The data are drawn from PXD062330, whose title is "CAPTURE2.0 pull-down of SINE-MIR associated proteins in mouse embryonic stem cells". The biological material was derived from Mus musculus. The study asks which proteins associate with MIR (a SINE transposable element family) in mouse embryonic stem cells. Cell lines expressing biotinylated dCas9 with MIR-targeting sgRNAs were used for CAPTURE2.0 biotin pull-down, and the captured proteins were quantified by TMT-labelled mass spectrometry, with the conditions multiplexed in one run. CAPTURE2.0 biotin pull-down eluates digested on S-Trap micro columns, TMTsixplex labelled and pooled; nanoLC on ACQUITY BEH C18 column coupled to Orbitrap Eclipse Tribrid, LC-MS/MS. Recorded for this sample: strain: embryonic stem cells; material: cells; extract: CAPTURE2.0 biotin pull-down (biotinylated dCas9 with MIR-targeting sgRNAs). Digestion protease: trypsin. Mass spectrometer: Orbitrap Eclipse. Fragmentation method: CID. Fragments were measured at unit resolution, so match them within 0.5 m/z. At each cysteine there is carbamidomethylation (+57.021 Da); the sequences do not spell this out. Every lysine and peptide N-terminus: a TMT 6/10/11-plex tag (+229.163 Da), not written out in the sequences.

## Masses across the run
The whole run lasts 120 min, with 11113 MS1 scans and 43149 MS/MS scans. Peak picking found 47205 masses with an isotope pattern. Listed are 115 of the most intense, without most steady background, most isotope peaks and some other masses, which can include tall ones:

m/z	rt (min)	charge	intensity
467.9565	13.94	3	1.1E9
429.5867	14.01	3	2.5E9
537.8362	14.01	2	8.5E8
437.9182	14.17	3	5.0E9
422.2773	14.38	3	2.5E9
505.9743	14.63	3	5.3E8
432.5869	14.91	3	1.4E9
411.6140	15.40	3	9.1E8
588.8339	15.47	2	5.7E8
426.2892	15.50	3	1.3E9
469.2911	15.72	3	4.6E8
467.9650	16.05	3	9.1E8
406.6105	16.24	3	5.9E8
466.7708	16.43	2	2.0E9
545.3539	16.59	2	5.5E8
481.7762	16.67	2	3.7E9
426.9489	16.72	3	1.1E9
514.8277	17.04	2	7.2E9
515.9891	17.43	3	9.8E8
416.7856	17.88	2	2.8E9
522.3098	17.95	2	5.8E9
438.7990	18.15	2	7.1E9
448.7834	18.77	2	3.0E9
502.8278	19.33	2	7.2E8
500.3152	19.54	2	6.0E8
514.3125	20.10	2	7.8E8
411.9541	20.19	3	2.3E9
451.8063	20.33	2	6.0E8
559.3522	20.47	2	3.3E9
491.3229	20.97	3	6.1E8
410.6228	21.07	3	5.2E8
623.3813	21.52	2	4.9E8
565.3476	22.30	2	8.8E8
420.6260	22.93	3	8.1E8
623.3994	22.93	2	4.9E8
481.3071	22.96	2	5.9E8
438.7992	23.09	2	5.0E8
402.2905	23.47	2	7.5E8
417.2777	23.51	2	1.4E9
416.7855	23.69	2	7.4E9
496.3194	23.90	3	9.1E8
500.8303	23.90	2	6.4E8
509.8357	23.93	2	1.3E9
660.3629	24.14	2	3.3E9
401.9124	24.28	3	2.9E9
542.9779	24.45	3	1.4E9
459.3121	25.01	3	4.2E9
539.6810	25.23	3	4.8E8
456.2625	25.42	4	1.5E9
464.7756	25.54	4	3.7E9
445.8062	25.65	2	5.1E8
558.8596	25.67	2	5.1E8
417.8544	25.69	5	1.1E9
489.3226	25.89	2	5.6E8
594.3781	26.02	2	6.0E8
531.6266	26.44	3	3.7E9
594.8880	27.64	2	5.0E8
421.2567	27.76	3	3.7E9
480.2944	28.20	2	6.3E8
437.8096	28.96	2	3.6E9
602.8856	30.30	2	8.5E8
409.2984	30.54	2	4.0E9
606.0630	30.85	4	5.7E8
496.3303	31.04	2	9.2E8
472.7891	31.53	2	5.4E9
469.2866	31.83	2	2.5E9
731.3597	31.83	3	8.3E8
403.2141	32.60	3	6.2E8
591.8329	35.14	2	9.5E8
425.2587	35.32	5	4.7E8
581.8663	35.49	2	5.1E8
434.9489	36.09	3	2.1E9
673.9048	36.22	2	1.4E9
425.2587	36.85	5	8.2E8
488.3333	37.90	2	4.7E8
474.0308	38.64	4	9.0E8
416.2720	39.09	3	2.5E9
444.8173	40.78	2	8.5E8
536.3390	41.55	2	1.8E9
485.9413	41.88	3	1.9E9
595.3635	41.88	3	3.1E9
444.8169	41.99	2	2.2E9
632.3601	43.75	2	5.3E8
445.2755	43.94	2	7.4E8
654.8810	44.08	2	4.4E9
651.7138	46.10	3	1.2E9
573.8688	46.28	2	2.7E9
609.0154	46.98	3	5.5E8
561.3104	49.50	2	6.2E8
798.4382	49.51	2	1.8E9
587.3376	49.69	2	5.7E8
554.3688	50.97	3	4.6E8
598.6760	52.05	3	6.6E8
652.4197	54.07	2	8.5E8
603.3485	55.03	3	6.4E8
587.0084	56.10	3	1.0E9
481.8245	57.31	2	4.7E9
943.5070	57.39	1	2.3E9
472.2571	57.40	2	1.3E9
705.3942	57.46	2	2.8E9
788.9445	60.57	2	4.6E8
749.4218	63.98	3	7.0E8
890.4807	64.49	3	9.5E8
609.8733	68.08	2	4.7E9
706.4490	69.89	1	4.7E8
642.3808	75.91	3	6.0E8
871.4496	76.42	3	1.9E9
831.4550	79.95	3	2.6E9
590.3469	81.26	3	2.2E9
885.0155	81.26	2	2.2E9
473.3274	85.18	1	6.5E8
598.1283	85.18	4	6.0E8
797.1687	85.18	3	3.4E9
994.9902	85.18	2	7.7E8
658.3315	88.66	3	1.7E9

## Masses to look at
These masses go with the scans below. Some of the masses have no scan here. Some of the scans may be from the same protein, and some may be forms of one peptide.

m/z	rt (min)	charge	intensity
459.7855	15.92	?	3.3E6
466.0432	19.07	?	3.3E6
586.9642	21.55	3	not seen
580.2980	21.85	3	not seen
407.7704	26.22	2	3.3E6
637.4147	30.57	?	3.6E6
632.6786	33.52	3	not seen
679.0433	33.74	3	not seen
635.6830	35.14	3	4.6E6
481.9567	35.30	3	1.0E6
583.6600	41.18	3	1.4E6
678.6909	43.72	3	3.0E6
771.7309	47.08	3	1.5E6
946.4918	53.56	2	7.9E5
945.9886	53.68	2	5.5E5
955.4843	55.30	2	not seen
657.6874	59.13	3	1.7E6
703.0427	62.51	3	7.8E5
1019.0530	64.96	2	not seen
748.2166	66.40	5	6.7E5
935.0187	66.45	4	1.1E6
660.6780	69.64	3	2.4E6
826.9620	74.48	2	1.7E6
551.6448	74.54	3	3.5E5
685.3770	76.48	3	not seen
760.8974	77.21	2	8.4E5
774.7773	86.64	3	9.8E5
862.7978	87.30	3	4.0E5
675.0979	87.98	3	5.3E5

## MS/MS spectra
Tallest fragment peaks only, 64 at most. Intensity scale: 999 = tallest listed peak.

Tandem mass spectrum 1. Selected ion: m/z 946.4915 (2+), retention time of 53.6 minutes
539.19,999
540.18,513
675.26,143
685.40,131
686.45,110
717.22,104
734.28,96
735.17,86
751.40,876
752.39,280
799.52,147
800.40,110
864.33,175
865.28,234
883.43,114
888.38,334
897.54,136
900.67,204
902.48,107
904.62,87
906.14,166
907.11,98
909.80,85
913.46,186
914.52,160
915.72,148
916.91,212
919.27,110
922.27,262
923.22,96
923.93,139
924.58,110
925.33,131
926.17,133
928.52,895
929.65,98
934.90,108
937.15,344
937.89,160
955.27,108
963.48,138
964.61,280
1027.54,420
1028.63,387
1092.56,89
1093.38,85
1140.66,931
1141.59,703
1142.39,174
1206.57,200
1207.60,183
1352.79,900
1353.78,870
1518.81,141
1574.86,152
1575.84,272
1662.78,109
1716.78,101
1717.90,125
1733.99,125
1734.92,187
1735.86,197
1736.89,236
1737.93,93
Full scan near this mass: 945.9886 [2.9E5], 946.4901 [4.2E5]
Annotated peaks:
- y4, 539.19
- y6 +PD, 751.40
- y7 +I, 864.33
- y8 +V, 963.48
- y9 +E, 1092.56
- y10 +N, 1206.57
- y14, 1574.86
- b5, 685.40
- b6 +N, 799.52
- b7 +E, 928.52
- b8 +V, 1027.54
- b9 +I, 1140.66
- b11 +PD, 1352.79
- b14 +SYN, 1716.78
- y6-NH3, 734.28
- p-H2O^2+, 937.15
- y6 isotope, 752.39
- b7 isotope, 929.65
- b9 isotope, 1141.59
- y10 isotope, 1207.60
- b11 isotope, 1353.78
- b14 isotope, 1717.90
Best candidate: SGPTLNEVIPDSYNR at M+1, 99%

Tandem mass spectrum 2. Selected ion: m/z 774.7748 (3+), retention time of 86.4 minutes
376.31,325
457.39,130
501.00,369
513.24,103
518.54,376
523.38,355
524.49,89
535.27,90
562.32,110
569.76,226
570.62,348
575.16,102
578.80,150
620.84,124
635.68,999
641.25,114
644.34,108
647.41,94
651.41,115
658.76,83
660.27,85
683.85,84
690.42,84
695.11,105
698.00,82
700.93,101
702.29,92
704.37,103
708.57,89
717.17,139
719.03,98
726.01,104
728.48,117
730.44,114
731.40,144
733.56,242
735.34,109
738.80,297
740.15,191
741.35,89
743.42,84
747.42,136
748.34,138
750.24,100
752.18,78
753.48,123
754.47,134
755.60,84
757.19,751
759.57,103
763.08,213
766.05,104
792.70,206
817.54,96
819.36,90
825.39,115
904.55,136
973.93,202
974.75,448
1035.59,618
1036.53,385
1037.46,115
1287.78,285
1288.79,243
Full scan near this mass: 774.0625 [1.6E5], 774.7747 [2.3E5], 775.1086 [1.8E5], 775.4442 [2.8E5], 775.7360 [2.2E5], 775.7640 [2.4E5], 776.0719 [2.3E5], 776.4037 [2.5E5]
Annotated peaks:
- y1 +K, 376.31
- y2 +F, 523.38
- y3 +Q, 651.41
- y5 +SS, 825.39
- y7 +PL, 1035.59
- y7^2+, 518.54
- y8^2+ +L, 575.16
- b7^2+, 501.00
- b10 +SSL, 1287.78
- b10^2+, 644.34
- b9-H2O^2+, 578.80
- b10-H2O^2+, 635.68
- y2 isotope, 524.49
- y7 isotope, 1036.53
- b10 isotope, 1288.79
Best candidate: SPLCLLSSSLPLSSQFK, 90%

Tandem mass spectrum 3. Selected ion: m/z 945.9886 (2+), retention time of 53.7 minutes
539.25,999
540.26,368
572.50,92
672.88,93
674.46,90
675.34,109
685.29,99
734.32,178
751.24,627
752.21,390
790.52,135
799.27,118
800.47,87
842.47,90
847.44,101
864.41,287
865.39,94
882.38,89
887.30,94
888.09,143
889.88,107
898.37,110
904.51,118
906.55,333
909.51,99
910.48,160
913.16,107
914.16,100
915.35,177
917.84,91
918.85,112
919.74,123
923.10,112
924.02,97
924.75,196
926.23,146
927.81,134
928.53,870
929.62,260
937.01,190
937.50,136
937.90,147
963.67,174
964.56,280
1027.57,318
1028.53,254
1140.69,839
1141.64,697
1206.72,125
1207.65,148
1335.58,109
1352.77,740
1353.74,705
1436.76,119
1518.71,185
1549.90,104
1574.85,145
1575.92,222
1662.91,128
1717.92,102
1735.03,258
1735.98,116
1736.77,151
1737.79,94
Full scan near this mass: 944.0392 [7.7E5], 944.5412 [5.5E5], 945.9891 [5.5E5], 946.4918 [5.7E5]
Annotated peaks:
- y4, 539.25
- y6 +PD, 751.24
- y7 +I, 864.41
- y10 +NEV, 1206.72
- y14, 1574.85
- b5, 685.29
- b7 +NE, 928.53
- b8 +V, 1027.57
- b9 +I, 1140.69
- b11 +PD, 1352.77
- y6-NH3, 734.32
- y7-NH3, 847.44
- b7-H2O, 910.48
- p-H2O^2+, 937.01
- y4 isotope, 540.26
- y6 isotope, 752.21
- y7 isotope, 865.39
- b7 isotope, 929.62
- b8 isotope, 1028.53
- b9 isotope, 1141.64
- b11 isotope, 1353.74
Best candidate: SGPTLNEVIPDSYNR, 99%

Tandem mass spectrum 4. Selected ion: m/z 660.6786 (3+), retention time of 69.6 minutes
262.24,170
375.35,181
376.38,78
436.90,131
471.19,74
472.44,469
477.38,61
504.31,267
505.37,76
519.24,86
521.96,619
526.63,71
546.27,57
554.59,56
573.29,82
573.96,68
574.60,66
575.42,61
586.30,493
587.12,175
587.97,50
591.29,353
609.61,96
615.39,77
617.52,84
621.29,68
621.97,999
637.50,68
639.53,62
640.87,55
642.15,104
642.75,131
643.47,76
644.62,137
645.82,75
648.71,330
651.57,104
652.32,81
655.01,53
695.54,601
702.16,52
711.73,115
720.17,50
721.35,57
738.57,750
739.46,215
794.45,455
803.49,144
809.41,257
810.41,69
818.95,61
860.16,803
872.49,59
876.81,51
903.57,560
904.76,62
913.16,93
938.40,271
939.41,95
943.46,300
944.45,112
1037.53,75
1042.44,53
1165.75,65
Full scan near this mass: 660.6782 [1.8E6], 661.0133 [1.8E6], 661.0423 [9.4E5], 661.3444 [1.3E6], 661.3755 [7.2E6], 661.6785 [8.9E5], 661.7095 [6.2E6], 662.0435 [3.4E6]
Annotated peaks:
- y2 +SR, 262.24
- y3 +L, 375.35
- y4 +E, 504.31
- y5 +S, 591.29
- y6 +F, 738.57
- y7 +A, 809.41
- y8 +E, 938.40
- y9 +V, 1037.53
- y9^2+, 519.24
- b2 +QI, 471.19
- b7, 872.49
- b7^2+, 436.90
- b8 +A, 943.46
- b8^2+, 472.44
- b9 +V, 1042.44
- b9^2+, 521.96
- b10^2+ +E, 586.30
- b11^2+ +A, 621.97
- b12^2+ +F, 695.54
- b15^2+ +SEL, 860.16
- b16^2+ +S, 903.57
- y5-H2O, 573.29
- y6-NH3, 721.35
- b14-H2O^2+, 794.45
- y4 isotope, 505.37
- y6 isotope, 739.46
- y7 isotope, 810.41
- y8 isotope, 939.41
- b8 isotope, 944.45
Best candidate: QIGTGDAAVEAFSELSR, 99%

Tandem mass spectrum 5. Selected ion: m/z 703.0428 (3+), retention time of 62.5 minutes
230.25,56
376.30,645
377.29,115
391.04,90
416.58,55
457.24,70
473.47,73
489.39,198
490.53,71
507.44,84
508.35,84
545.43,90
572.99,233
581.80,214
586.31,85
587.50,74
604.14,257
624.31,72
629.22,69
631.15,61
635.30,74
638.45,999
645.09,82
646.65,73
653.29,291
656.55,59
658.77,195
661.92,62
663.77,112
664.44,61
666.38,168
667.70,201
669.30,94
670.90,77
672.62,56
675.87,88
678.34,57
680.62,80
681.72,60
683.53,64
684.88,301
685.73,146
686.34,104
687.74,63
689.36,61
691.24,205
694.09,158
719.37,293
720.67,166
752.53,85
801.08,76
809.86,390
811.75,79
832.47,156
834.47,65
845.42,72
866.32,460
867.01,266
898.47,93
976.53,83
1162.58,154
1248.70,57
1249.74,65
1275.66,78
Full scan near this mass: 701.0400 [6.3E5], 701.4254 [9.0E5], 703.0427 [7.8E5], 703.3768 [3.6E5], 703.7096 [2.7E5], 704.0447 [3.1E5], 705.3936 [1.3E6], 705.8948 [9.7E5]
Annotated peaks:
- y1 +K, 376.30
- y2 +L, 489.39
- y4 +DD, 719.37
- y5 +L, 832.47
- y6^2+ +I, 473.47
- b3 +SVE, 545.43
- b6 +N[+0.9840]GQ, 845.42
- b9 +STE, 1162.58
- b9^2+, 581.80
- b10 +I, 1275.66
- b10^2+, 638.45
- b12^2+ +LD, 752.53
- b13^2+ +D, 809.86
- b14^2+ +L, 866.32
- y3-H2O, 586.31
- b9-H2O^2+, 572.99
- a5, 689.36
- y1 isotope, 377.29
- y2 isotope, 490.53
Best candidate: SVEN[+0.9840]GQSTEILDDLK, 95%

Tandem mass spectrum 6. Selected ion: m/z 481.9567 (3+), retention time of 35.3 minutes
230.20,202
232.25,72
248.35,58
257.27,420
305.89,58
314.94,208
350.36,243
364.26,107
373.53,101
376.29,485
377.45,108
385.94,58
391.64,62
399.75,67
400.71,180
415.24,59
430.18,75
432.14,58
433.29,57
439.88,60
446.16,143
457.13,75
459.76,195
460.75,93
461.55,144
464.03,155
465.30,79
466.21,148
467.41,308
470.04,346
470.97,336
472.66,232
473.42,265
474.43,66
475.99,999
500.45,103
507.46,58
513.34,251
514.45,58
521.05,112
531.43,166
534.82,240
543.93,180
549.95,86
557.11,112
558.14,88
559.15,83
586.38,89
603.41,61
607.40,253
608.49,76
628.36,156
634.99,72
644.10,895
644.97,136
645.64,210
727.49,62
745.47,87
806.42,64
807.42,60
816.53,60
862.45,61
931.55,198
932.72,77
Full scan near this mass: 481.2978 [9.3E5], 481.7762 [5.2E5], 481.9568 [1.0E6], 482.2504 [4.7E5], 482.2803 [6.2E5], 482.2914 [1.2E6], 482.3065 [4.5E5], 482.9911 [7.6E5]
Annotated peaks:
- y1 +K, 376.29
- y2 +H, 513.34
- y2^2+, 257.27
- y3 +D, 628.36
- y4^2+ +A, 350.36
- y5^2+ +T, 400.71
- b3 +TSI, 531.43
- b5 +LT, 745.47
- b5^2+, 373.53
- b6 +A, 816.53
- b7 +D, 931.55
- b7^2+, 466.21
- b8^2+ +H, 534.82
- b5-H2O, 727.49
- b5-H2O^2+, 364.26
- b6-H2O^2+, 399.75
- p-H2O^3+, 475.99
- y1 isotope, 377.45
- y2 isotope, 514.45
- b7 isotope, 932.72
Best candidate: TSILTADHK, 99%

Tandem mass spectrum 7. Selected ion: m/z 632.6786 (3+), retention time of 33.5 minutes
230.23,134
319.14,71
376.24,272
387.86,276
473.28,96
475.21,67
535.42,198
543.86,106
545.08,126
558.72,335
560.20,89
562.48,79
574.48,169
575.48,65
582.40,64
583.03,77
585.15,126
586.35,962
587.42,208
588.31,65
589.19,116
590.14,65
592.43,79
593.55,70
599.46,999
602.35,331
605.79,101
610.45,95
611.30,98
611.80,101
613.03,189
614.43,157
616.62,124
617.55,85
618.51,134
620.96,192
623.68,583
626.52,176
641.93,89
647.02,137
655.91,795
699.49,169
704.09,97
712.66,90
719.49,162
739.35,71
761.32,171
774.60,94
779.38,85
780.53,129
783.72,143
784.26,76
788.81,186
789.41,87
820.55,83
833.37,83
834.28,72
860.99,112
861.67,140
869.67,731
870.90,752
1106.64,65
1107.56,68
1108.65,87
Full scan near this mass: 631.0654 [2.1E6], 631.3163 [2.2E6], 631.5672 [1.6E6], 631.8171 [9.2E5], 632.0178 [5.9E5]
Annotated peaks:
- y1 +K, 376.24
- y3 +PL, 586.35
- y4 +L, 699.49
- y10^2+, 712.66
- b2 +QD, 473.28
- b3 +E, 602.35
- b4 +H, 739.35
- b7^2+ +SDQ, 535.42
- b8^2+ +Q, 599.46
- b9^2+ +L, 655.91
- b9-H2O^2+, 647.02
- y3 isotope, 587.42
Best candidate: QDEHSDQQLPLK, 99%

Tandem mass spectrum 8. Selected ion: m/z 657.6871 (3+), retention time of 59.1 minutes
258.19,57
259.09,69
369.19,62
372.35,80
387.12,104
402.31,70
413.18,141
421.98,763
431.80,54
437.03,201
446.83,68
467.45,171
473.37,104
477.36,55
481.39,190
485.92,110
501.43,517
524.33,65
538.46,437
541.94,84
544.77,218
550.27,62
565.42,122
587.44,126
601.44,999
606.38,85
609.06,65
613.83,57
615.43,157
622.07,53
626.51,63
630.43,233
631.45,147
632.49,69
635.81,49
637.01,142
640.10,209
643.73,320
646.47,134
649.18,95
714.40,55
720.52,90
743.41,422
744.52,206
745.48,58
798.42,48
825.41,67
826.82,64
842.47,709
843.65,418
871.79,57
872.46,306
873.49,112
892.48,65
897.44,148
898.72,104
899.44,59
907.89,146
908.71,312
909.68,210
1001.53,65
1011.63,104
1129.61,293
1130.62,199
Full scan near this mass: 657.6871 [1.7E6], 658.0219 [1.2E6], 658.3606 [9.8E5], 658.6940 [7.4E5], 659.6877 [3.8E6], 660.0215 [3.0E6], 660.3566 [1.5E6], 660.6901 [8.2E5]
Annotated peaks:
- y3 +NLR, 402.31
- y4 +A, 473.37
- y8^2+, 421.98
- y9^2+ +Q, 485.92
- y10^2+ +E, 550.27
- b3 +TWI, 630.43
- b4 +I, 743.41
- b5 +E, 872.46
- b6 +E, 1001.53
- b6^2+, 501.43
- b7 +Q, 1129.61
- b7^2+, 565.42
- b8^2+ +P, 613.83
- b10^2+ +NS, 714.40
- y8-NH3, 825.41
- y8 or b13^2+, 842.47
- b4 isotope, 744.52
- b5 isotope, 873.49
- b7 isotope, 1130.62
Best candidate: TWIIEEQPNSAANLR, 99%

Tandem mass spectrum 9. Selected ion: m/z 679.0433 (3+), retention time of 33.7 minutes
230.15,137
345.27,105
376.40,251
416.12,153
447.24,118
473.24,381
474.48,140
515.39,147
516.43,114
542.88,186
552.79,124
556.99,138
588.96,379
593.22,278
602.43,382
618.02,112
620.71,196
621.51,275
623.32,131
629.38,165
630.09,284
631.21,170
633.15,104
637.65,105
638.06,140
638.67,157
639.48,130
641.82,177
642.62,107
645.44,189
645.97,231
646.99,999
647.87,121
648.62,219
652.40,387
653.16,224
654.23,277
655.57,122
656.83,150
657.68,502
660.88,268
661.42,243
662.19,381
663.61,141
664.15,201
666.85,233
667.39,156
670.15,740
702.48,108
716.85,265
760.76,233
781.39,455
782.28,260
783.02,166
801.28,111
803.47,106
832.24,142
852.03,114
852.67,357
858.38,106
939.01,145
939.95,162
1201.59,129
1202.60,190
Annotated peaks:
- y1 +K, 376.40
- y2 +P, 473.24
- y3 +E, 602.43
- y12^2+, 760.76
- b2 +ER, 515.39
- b9, 1202.60
- b10^2+ +T, 652.40
- b11^2+ +E, 716.85
- b12^2+ +E, 781.39
Best candidate: EREVSVSSVTEEPK at M+1, 99%

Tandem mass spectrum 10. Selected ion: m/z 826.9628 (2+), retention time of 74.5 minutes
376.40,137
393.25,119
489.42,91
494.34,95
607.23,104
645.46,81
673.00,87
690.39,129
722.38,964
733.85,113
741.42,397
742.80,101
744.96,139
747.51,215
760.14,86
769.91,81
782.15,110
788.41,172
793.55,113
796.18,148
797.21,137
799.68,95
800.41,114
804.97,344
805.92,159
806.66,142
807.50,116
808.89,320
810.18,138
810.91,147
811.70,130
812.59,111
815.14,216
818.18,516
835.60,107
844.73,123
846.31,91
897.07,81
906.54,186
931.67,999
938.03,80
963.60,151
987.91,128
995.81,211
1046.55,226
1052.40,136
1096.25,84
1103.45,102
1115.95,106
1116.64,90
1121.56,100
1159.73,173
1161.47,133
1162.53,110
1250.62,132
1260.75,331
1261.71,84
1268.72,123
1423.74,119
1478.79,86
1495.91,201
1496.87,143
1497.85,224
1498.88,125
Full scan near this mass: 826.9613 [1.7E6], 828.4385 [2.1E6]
Annotated peaks:
- y6, 690.39
- y7 +G, 747.51
- y9 +LA, 931.67
- y10 +D, 1046.55
- y11 +L, 1159.73
- y12 +T, 1260.75
- b1 +Y, 393.25
- b2 +T, 494.34
- b4 +LD, 722.38
- b5 +L, 835.60
- b6 +A, 906.54
- b7 +G, 963.60
- b9 +GT, 1121.56
- b10 +F, 1268.72
- b12 +PL, 1478.79
- b10-H2O, 1250.62
- p-H2O^2+, 818.18
- y12 isotope, 1261.71
Best candidate: YTLDLAGGTFPLR, 99%

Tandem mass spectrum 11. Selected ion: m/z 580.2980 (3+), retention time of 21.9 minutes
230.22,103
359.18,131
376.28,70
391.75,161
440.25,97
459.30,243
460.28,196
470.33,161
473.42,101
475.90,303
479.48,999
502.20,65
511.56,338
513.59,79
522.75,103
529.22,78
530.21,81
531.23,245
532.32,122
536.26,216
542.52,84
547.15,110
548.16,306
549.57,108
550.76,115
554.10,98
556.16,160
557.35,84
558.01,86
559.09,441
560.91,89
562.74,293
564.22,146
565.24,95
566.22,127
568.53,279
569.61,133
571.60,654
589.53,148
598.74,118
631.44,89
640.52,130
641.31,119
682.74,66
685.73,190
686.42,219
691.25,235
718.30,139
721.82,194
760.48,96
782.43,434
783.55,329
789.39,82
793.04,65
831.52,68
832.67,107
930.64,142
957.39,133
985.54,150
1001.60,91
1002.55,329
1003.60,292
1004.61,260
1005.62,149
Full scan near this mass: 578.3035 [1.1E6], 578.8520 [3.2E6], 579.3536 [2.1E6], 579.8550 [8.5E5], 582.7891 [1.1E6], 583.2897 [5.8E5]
Annotated peaks:
- y3 +PSR, 359.18
- y6 +EET, 718.30
- y7 +A, 789.39
- y9 +PA, 957.39
- y9^2+, 479.48
- b2 +TQ, 459.30
- b3 +P, 556.16
- b5 +PE, 782.43
- b7^2+ +PA, 475.90
- b8^2+ +A, 511.56
- b10^2+ +EE, 640.52
- b8-H2O^2+, 502.20
Best candidate: TQPPEPAAEETPSR, 99%

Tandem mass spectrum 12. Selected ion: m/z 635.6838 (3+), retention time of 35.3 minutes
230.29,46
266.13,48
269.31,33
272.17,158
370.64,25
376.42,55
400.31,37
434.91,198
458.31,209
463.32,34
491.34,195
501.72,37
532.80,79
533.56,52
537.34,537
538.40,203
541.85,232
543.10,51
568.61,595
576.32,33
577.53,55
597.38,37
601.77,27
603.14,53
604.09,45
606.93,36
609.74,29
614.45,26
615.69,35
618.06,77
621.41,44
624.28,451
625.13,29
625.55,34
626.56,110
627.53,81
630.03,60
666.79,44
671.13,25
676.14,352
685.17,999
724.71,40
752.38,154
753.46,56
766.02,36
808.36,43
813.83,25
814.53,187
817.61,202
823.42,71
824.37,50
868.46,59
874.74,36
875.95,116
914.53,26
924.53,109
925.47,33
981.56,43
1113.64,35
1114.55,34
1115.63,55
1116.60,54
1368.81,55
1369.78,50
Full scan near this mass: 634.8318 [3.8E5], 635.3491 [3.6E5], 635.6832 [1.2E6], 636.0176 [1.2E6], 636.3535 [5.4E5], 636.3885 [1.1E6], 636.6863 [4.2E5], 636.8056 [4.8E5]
Annotated peaks:
- y2 +PR, 272.17
- y5 +PPA, 537.34
- y6 +S, 624.28
- y7 +Q, 752.38
- y8 +A, 823.42
- y9 +T, 924.53
- b2 +VA, 400.31
- b4 +PE, 626.56
- b6 +NQ, 868.46
- b6^2+, 434.91
- b7 +L, 981.56
- b7^2+, 491.34
- b8^2+ +T, 541.85
- b11 +AQS, 1368.81
- b11^2+, 685.17
- b14^2+ +PPA, 817.61
- b8-H2O^2+, 532.80
- b9-H2O^2+, 568.61
- b11-H2O^2+, 676.14
- y5 isotope, 538.40
- y6 isotope, 625.13
- y9 isotope, 925.47
- b11 isotope, 1369.78
Best candidate: VAPENQLTAQSPPAPR, 99%

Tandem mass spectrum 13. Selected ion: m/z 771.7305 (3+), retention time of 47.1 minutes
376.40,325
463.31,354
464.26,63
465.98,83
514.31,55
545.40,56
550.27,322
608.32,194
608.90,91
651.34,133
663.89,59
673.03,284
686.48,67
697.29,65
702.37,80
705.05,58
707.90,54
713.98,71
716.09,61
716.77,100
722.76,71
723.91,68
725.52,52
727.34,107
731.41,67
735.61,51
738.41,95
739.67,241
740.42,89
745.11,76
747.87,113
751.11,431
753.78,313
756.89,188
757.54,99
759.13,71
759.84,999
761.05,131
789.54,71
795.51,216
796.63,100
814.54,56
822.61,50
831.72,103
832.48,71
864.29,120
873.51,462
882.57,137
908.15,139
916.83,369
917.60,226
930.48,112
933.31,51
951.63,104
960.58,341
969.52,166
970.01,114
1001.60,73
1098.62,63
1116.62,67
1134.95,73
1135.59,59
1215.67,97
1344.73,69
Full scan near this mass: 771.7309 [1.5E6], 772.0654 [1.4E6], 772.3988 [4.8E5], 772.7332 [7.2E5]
Annotated peaks:
- y1 +K, 376.40
- y2 +S, 463.31
- y3 +S, 550.27
- y4 +T, 651.34
- y5 +S, 738.41
- y6 +G, 795.51
- b3 +ESV, 545.40
- b7, 930.48
- b7^2+, 465.98
- b8 +A, 1001.60
- b9 +D, 1116.62
- b10 +V, 1215.67
- b10^2+, 608.32
- b11 +E, 1344.73
- b11^2+, 673.03
- b12^2+ +S, 716.77
- b13^2+ +S, 759.84
- y8-H2O, 951.63
- b6-NH3, 814.54
- b11-H2O^2+, 663.89
- b13-H2O^2+, 751.11
- b16-H2O^2+, 873.51
- b17-H2O^2+, 916.83
- b18-H2O^2+, 960.58
- a5, 702.37
- b15^2+ or b6, 831.72
- y7 or b16^2+, 882.57
- y8 or b18^2+, 969.52
- y2 isotope, 464.26
- y6 isotope, 796.63
Best candidate: ESVANTVADVESSGSTSSK, 99%

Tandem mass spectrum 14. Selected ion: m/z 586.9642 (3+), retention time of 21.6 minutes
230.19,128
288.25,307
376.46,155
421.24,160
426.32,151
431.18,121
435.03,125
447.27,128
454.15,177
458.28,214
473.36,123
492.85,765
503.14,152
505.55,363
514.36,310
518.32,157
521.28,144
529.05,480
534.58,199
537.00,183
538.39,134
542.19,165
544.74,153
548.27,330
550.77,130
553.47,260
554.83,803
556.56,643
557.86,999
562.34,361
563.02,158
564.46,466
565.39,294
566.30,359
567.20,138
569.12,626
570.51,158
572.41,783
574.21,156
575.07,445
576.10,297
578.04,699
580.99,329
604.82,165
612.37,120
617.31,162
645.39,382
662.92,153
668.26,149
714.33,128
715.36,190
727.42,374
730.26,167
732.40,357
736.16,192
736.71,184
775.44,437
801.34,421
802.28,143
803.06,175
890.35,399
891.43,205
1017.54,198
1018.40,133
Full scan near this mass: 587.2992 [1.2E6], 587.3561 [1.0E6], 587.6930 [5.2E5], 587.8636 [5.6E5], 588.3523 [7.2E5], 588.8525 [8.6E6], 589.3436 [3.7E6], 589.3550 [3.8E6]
Annotated peaks:
- y2 +LR, 288.25
- y4 +TE, 518.32
- y5 +V, 617.31
- y7 +GT, 775.44
- y8 +D, 890.35
- y9^2+ +H, 514.36
- y10^2+ +S, 557.86
- b5, 645.39
- b6 +S, 732.40
- b8^2+ +HD, 492.85
- b9^2+ +G, 521.28
- b7-H2O^2+, 426.32
- b10-H2O^2+, 563.02
- b11-H2O^2+, 612.37
- b12-H2O^2+, 662.92
- b13^2+ or y14^2+, 736.71
- p-H2O^3+, 580.99
- y8 isotope, 891.43
Best candidate: GSEAASHDGTVTELR, 99%

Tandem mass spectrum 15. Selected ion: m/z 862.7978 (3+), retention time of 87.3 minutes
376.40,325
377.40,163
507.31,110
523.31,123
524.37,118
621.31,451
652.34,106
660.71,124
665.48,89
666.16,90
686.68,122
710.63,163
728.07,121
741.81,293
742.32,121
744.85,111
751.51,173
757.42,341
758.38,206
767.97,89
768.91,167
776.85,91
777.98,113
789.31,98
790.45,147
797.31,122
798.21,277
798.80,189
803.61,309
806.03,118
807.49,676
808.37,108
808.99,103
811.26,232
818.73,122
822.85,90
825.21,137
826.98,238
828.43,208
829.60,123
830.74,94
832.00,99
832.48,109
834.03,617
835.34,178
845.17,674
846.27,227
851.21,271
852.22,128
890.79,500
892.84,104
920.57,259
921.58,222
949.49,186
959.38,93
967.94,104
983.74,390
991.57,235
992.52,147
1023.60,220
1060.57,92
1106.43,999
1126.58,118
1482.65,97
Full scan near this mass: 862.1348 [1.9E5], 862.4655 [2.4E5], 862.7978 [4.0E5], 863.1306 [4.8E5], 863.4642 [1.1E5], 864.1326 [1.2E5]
Annotated peaks:
- y1 +K, 376.40
- y2 +M, 507.31
- y3 +N, 621.31
- y4 +W, 807.49
- y5 +L, 920.57
- y6 +A, 991.57
- b5, 757.42
- b8 +VGF, 1060.57
- b11^2+ +SDG, 660.71
- b12 +Y, 1482.65
- b12^2+, 741.81
- b14^2+ +LA, 834.03
- b15^2+ +L, 890.79
- b16^2+ +W, 983.74
- b18^2+ +NM, 1106.43
- y4-NH3, 790.45
- b5 isotope, 758.38
- y4 isotope, 808.37
- y6 isotope, 992.52
Best candidate: TNQLAVGFSDGYLALWNMK, 99%

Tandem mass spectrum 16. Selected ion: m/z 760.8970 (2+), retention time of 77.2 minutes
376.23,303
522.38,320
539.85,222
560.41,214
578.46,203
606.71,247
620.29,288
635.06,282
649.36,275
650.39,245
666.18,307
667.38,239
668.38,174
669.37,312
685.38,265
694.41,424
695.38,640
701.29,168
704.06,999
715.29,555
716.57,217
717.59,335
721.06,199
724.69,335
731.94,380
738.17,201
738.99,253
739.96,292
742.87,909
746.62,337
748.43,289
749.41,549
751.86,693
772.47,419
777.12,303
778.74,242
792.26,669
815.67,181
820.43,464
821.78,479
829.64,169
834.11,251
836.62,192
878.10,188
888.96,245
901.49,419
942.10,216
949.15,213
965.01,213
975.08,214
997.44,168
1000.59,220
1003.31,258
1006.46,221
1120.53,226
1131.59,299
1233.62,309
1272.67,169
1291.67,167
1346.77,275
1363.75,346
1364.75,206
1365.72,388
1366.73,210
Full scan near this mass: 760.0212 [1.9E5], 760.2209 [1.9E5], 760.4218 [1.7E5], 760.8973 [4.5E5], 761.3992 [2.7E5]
Annotated peaks:
- y5, 701.29
- y6 +A, 772.47
- y7 +E, 901.49
- y8 +V, 1000.59
- y9 +M, 1131.59
- b3 +CMV, 620.29
- b4 +E, 749.41
- b5 +A, 820.43
- b6 +W, 1006.46
- b7 +N, 1120.53
- b8 +L, 1233.62
- b9 +L, 1346.77
- p-H2O^2+, 751.86
Best candidate: CMVEAWNLLR, 99%

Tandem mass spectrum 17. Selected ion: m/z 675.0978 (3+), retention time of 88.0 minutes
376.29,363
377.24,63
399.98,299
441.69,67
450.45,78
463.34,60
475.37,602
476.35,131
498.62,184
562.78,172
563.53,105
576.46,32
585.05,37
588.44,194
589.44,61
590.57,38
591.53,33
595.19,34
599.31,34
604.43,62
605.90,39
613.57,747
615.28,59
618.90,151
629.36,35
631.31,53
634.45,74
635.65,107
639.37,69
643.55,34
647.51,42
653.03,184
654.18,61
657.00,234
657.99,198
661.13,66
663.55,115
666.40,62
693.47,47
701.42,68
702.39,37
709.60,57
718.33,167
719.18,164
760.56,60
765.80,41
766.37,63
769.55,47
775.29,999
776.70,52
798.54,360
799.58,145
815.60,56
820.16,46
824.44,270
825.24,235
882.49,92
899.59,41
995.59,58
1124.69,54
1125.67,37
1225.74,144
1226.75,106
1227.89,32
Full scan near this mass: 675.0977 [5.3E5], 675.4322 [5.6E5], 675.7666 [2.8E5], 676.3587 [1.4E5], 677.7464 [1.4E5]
Annotated peaks:
- y1 +K, 376.29
- y2 +V, 475.37
- y3 +I, 588.44
- y5 +PL, 798.54
- y5^2+, 399.98
- y6 +T, 899.59
- b5, 769.55
- b6 +L, 882.49
- b7 +L, 995.59
- b7^2+, 498.62
- b8 +E, 1124.69
- b9 +T, 1225.74
- b9^2+, 613.57
- b11^2+ +PL, 718.33
- b12^2+ +I, 775.29
- b13^2+ +V, 824.44
- y9-H2O^2+, 618.90
- b10-H2O^2+, 653.03
- y1 isotope, 377.24
- y2 isotope, 476.35
- y3 isotope, 589.44
- y5 isotope, 799.58
- b8 isotope, 1125.67
- b9 isotope, 1226.75
Best candidate: PSELLLLETPLIVK, 99%

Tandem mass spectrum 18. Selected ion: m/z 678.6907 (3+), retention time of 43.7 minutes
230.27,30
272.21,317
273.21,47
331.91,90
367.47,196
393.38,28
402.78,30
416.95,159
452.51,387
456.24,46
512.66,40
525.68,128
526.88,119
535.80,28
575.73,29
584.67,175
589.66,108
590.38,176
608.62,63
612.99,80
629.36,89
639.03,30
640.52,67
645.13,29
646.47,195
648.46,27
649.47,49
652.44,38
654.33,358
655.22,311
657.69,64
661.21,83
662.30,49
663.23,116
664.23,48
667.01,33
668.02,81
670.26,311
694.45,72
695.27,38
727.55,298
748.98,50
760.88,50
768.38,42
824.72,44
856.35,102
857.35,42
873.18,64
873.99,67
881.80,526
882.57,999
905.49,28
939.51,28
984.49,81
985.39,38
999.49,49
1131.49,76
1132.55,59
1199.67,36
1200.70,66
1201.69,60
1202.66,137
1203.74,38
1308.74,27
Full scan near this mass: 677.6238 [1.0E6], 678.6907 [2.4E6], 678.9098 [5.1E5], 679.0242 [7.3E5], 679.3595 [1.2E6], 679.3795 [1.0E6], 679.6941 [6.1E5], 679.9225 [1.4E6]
Annotated peaks:
- y2 +PR, 272.21
- y6, 727.55
- y7 +E, 856.35
- y8 +Q, 984.49
- y9 +F, 1131.49
- y10 +A, 1202.66
- b4^2+, 331.91
- b5^2+ +A, 367.47
- b6^2+ +V, 416.95
- b7^2+ +A, 452.51
- b9^2+ +FQ, 589.66
- b10^2+ +E, 654.33
- b13^2+ +PEN, 824.72
- b14^2+ +D, 881.80
- b3 or b8^2+, 525.68
- y7 isotope, 857.35
- y8 isotope, 985.39
- y9 isotope, 1132.55
- y10 isotope, 1203.74
Best candidate: VPVHAVAFQEPENDPR, 99%

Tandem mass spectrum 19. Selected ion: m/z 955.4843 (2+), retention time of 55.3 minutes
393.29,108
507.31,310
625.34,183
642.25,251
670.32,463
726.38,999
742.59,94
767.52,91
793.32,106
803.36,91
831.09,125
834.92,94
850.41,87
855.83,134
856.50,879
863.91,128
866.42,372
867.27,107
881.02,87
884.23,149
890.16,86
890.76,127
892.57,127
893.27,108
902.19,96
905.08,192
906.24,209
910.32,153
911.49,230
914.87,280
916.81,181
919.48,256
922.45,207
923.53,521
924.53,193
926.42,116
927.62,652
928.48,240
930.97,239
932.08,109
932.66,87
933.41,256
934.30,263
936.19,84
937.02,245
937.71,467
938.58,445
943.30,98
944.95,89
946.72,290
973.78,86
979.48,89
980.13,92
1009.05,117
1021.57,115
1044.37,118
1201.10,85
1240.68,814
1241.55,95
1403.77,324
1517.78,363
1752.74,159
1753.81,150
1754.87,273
Annotated peaks:
- y6, 803.36
- y10, 1240.68
- y11 +Y, 1403.77
- y12 +N, 1517.78
- b1 +Y, 393.29
- b2 +N, 507.31
- b3 +Y, 670.32
- b4 +P, 767.52
- b5 +V, 866.42
- b6 +I, 979.48
- a3, 642.25
- p-H2O^2+, 946.72
- b5 isotope, 867.27
- y10 isotope, 1241.55
Best candidate: YNYPVIQNYYTSR, 99%

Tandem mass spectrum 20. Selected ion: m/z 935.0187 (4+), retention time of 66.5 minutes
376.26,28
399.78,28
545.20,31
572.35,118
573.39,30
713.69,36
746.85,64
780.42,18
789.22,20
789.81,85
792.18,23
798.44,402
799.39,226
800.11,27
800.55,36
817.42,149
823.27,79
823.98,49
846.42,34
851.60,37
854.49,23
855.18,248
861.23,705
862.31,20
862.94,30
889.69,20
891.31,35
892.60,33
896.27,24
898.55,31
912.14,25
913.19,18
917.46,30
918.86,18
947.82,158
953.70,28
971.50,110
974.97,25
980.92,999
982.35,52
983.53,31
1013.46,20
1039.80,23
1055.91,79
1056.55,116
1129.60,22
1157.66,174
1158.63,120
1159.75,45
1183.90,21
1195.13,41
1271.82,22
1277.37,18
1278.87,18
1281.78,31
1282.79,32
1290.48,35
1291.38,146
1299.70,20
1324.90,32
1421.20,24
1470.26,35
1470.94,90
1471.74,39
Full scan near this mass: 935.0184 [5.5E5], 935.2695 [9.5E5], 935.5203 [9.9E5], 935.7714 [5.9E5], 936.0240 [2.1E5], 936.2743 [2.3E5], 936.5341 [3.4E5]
Annotated peaks:
- y1 +K, 376.26
- y3 +PV, 572.35
- y5 +PE, 798.44
- y5^2+, 399.78
- y8 +PYV, 1157.66
- b3 +VTD, 545.20
- b11, 1299.70
- b18^2+, 1183.90
- b18^3+, 789.81
- b20^3+ +TL, 861.23
- b22^3+ +PY, 947.82
- b23^2+ +V, 1470.26
- b23^3+, 980.92
- b19-H2O^3+ or b19-NH3^3+, 817.42
- y3 isotope, 573.39
- y5 isotope, 799.39
- y8 isotope, 1158.63
Best candidate: VTDLPSAVTADQESHKVETLPYVPEPVK, 99%

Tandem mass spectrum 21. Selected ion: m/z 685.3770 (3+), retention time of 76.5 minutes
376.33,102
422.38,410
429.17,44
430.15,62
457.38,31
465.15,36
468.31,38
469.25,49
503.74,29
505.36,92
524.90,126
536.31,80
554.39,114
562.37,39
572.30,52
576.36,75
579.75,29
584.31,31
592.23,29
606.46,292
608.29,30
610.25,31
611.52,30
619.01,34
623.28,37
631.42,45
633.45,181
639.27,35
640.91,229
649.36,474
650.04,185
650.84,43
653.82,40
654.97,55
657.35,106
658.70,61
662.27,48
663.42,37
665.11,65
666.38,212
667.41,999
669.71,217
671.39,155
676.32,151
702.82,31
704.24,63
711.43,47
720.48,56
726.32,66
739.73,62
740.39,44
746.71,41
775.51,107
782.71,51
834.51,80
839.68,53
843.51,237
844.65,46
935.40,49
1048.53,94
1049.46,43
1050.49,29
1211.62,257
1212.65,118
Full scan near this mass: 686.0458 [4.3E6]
Annotated peaks:
- y1 +K, 376.33
- y2 +E, 505.36
- y3 +A, 576.36
- y4 +G, 633.45
- y6 +PL, 843.51
- y6^2+, 422.38
- y7^2+ +Y, 503.74
- b2 +NL, 457.38
- b6, 935.40
- b7 +L, 1048.53
- b7^2+, 524.90
- b8 +Y, 1211.62
- b8^2+, 606.46
- b9^2+ +P, 654.97
- b10^2+ +L, 711.43
- b12^2+ +GA, 775.51
- y6 isotope, 844.65
- b7 isotope, 1049.46
- b8 isotope, 1212.65
Best candidate: NLSFDELYPLGAEK, 99%

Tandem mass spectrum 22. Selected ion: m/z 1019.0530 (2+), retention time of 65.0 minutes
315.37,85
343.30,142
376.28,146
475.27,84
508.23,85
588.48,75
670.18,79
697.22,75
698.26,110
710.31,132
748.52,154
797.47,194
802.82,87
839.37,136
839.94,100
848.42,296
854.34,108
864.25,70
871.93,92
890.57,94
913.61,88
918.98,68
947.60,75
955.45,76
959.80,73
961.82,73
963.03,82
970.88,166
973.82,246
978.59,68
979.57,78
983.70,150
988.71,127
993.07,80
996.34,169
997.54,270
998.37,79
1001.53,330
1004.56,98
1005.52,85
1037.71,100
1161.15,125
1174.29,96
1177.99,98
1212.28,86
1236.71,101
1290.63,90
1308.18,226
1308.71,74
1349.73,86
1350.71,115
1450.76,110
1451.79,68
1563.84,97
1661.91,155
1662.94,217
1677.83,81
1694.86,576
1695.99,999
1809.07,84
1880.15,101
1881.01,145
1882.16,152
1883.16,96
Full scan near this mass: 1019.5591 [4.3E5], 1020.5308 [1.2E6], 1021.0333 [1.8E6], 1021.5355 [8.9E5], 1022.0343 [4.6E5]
Annotated peaks:
- y1 +K, 376.28
- y2 +V, 475.27
- y3 +L, 588.48
- y4 +C, 748.52
- y9, 1349.73
- y10 +T, 1450.76
- y12 +PF, 1694.86
- y12^2+, 848.42
- b1 +L, 343.30
- b12, 1661.91
- y12-NH3, 1677.83
- a1, 315.37
- a7, 1004.56
- y10 isotope, 1451.79
Best candidate: LPFTNTEQECLVK, 99%

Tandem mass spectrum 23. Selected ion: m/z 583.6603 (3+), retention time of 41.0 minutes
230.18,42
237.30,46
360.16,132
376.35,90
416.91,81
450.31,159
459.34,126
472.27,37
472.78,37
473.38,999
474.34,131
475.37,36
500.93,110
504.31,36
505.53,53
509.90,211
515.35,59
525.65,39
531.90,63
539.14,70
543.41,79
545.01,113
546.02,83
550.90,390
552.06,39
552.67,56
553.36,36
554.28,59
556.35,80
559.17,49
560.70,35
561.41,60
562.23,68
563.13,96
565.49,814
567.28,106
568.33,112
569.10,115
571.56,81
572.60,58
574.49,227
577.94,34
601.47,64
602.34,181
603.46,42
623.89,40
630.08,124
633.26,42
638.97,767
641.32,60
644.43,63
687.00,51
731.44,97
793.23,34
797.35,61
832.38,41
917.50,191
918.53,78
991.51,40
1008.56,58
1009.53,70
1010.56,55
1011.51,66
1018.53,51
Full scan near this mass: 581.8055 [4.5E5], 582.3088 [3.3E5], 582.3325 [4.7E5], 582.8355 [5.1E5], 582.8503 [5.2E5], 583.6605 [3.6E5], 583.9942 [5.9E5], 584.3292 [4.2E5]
Annotated peaks:
- y1 +K, 376.35
- y2 +P, 473.38
- y3 +E, 602.34
- y5 +TE, 832.38
- y5^2+, 416.91
- y8^2+ +SSV, 553.36
- b4, 644.43
- b7 +SSV, 917.50
- b7^2+, 459.34
- b9^2+ +TE, 574.49
- b10^2+ +E, 638.97
- b7-H2O^2+, 450.31
- b9-H2O^2+, 565.49
- b10-H2O^2+, 630.08
- b8-H2O^2+ or y7-H2O^2+, 500.93
- y7^2+ or b8^2+, 509.90
- y4 or b5, 731.44
- y2 isotope, 474.34
- y3 isotope, 603.46
- b7 isotope, 918.53
Best candidate: EVSVSSVTEEPK, 99%

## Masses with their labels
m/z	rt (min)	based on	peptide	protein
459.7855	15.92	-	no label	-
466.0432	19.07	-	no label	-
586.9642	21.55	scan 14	GSEAASHDGTVTELR	Ahctf1
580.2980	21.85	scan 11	TQPPEPAAEETPSR	Ahctf1
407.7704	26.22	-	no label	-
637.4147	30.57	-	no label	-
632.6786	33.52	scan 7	QDEHSDQQLPLK	Ahctf1
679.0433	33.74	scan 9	EREVSVSSVTEEPK at M+1	Ahctf1
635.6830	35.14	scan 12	VAPENQLTAQSPPAPR	Ahctf1
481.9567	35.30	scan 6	TSILTADHK	Ahctf1
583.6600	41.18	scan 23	EVSVSSVTEEPK	Ahctf1
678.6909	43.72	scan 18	VPVHAVAFQEPENDPR	Ahctf1
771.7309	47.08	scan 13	ESVANTVADVESSGSTSSK	Ahctf1
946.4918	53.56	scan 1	SGPTLNEVIPDSYNR at M+1	Ahctf1
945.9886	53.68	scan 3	SGPTLNEVIPDSYNR	Ahctf1
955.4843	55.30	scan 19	YNYPVIQNYYTSR	Ahctf1
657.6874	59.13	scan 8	TWIIEEQPNSAANLR	Ahctf1
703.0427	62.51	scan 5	SVEN[+0.9840]GQSTEILDDLK	Ahctf1
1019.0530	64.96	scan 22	LPFTNTEQECLVK	Ahctf1
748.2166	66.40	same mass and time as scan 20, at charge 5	VTDLPSAVTADQESHKVETLPYVPEPVK	Ahctf1
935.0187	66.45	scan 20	VTDLPSAVTADQESHKVETLPYVPEPVK	Ahctf1
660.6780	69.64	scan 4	QIGTGDAAVEAFSELSR	Ahctf1
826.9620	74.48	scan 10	YTLDLAGGTFPLR	Ahctf1
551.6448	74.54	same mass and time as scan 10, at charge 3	YTLDLAGGTFPLR	Ahctf1
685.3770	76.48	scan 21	NLSFDELYPLGAEK	Ahctf1
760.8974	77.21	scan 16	CMVEAWNLLR	Ahctf1
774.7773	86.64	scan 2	SPLCLLSSSLPLSSQFK	Ahctf1
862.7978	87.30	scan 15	TNQLAVGFSDGYLALWNMK	Ahctf1
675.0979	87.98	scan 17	PSELLLLETPLIVK	Ahctf1

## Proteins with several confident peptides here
- Scans 1, 2, 3, 4, 5, 6, 7, 8, 9, 10, 11, 12, 13, 14, 15, 16, 17, 18, 19, 20, 21, 22 and 23: 22 peptides of Protein ELYS (Ahctf1, Q8CJF7). These scans cover residues 232-250, 265-280, 331-343, 506-520, 567-581, 694-706, 888-897, 928-940, 1142-1158, 1167-1180, 1386-1402, 1443-1470, 1539-1552, 1634-1661, 1782-1797, 1832-1845, 1864-1893, 1907-1918 and 1924-1937 of its 2243 residues.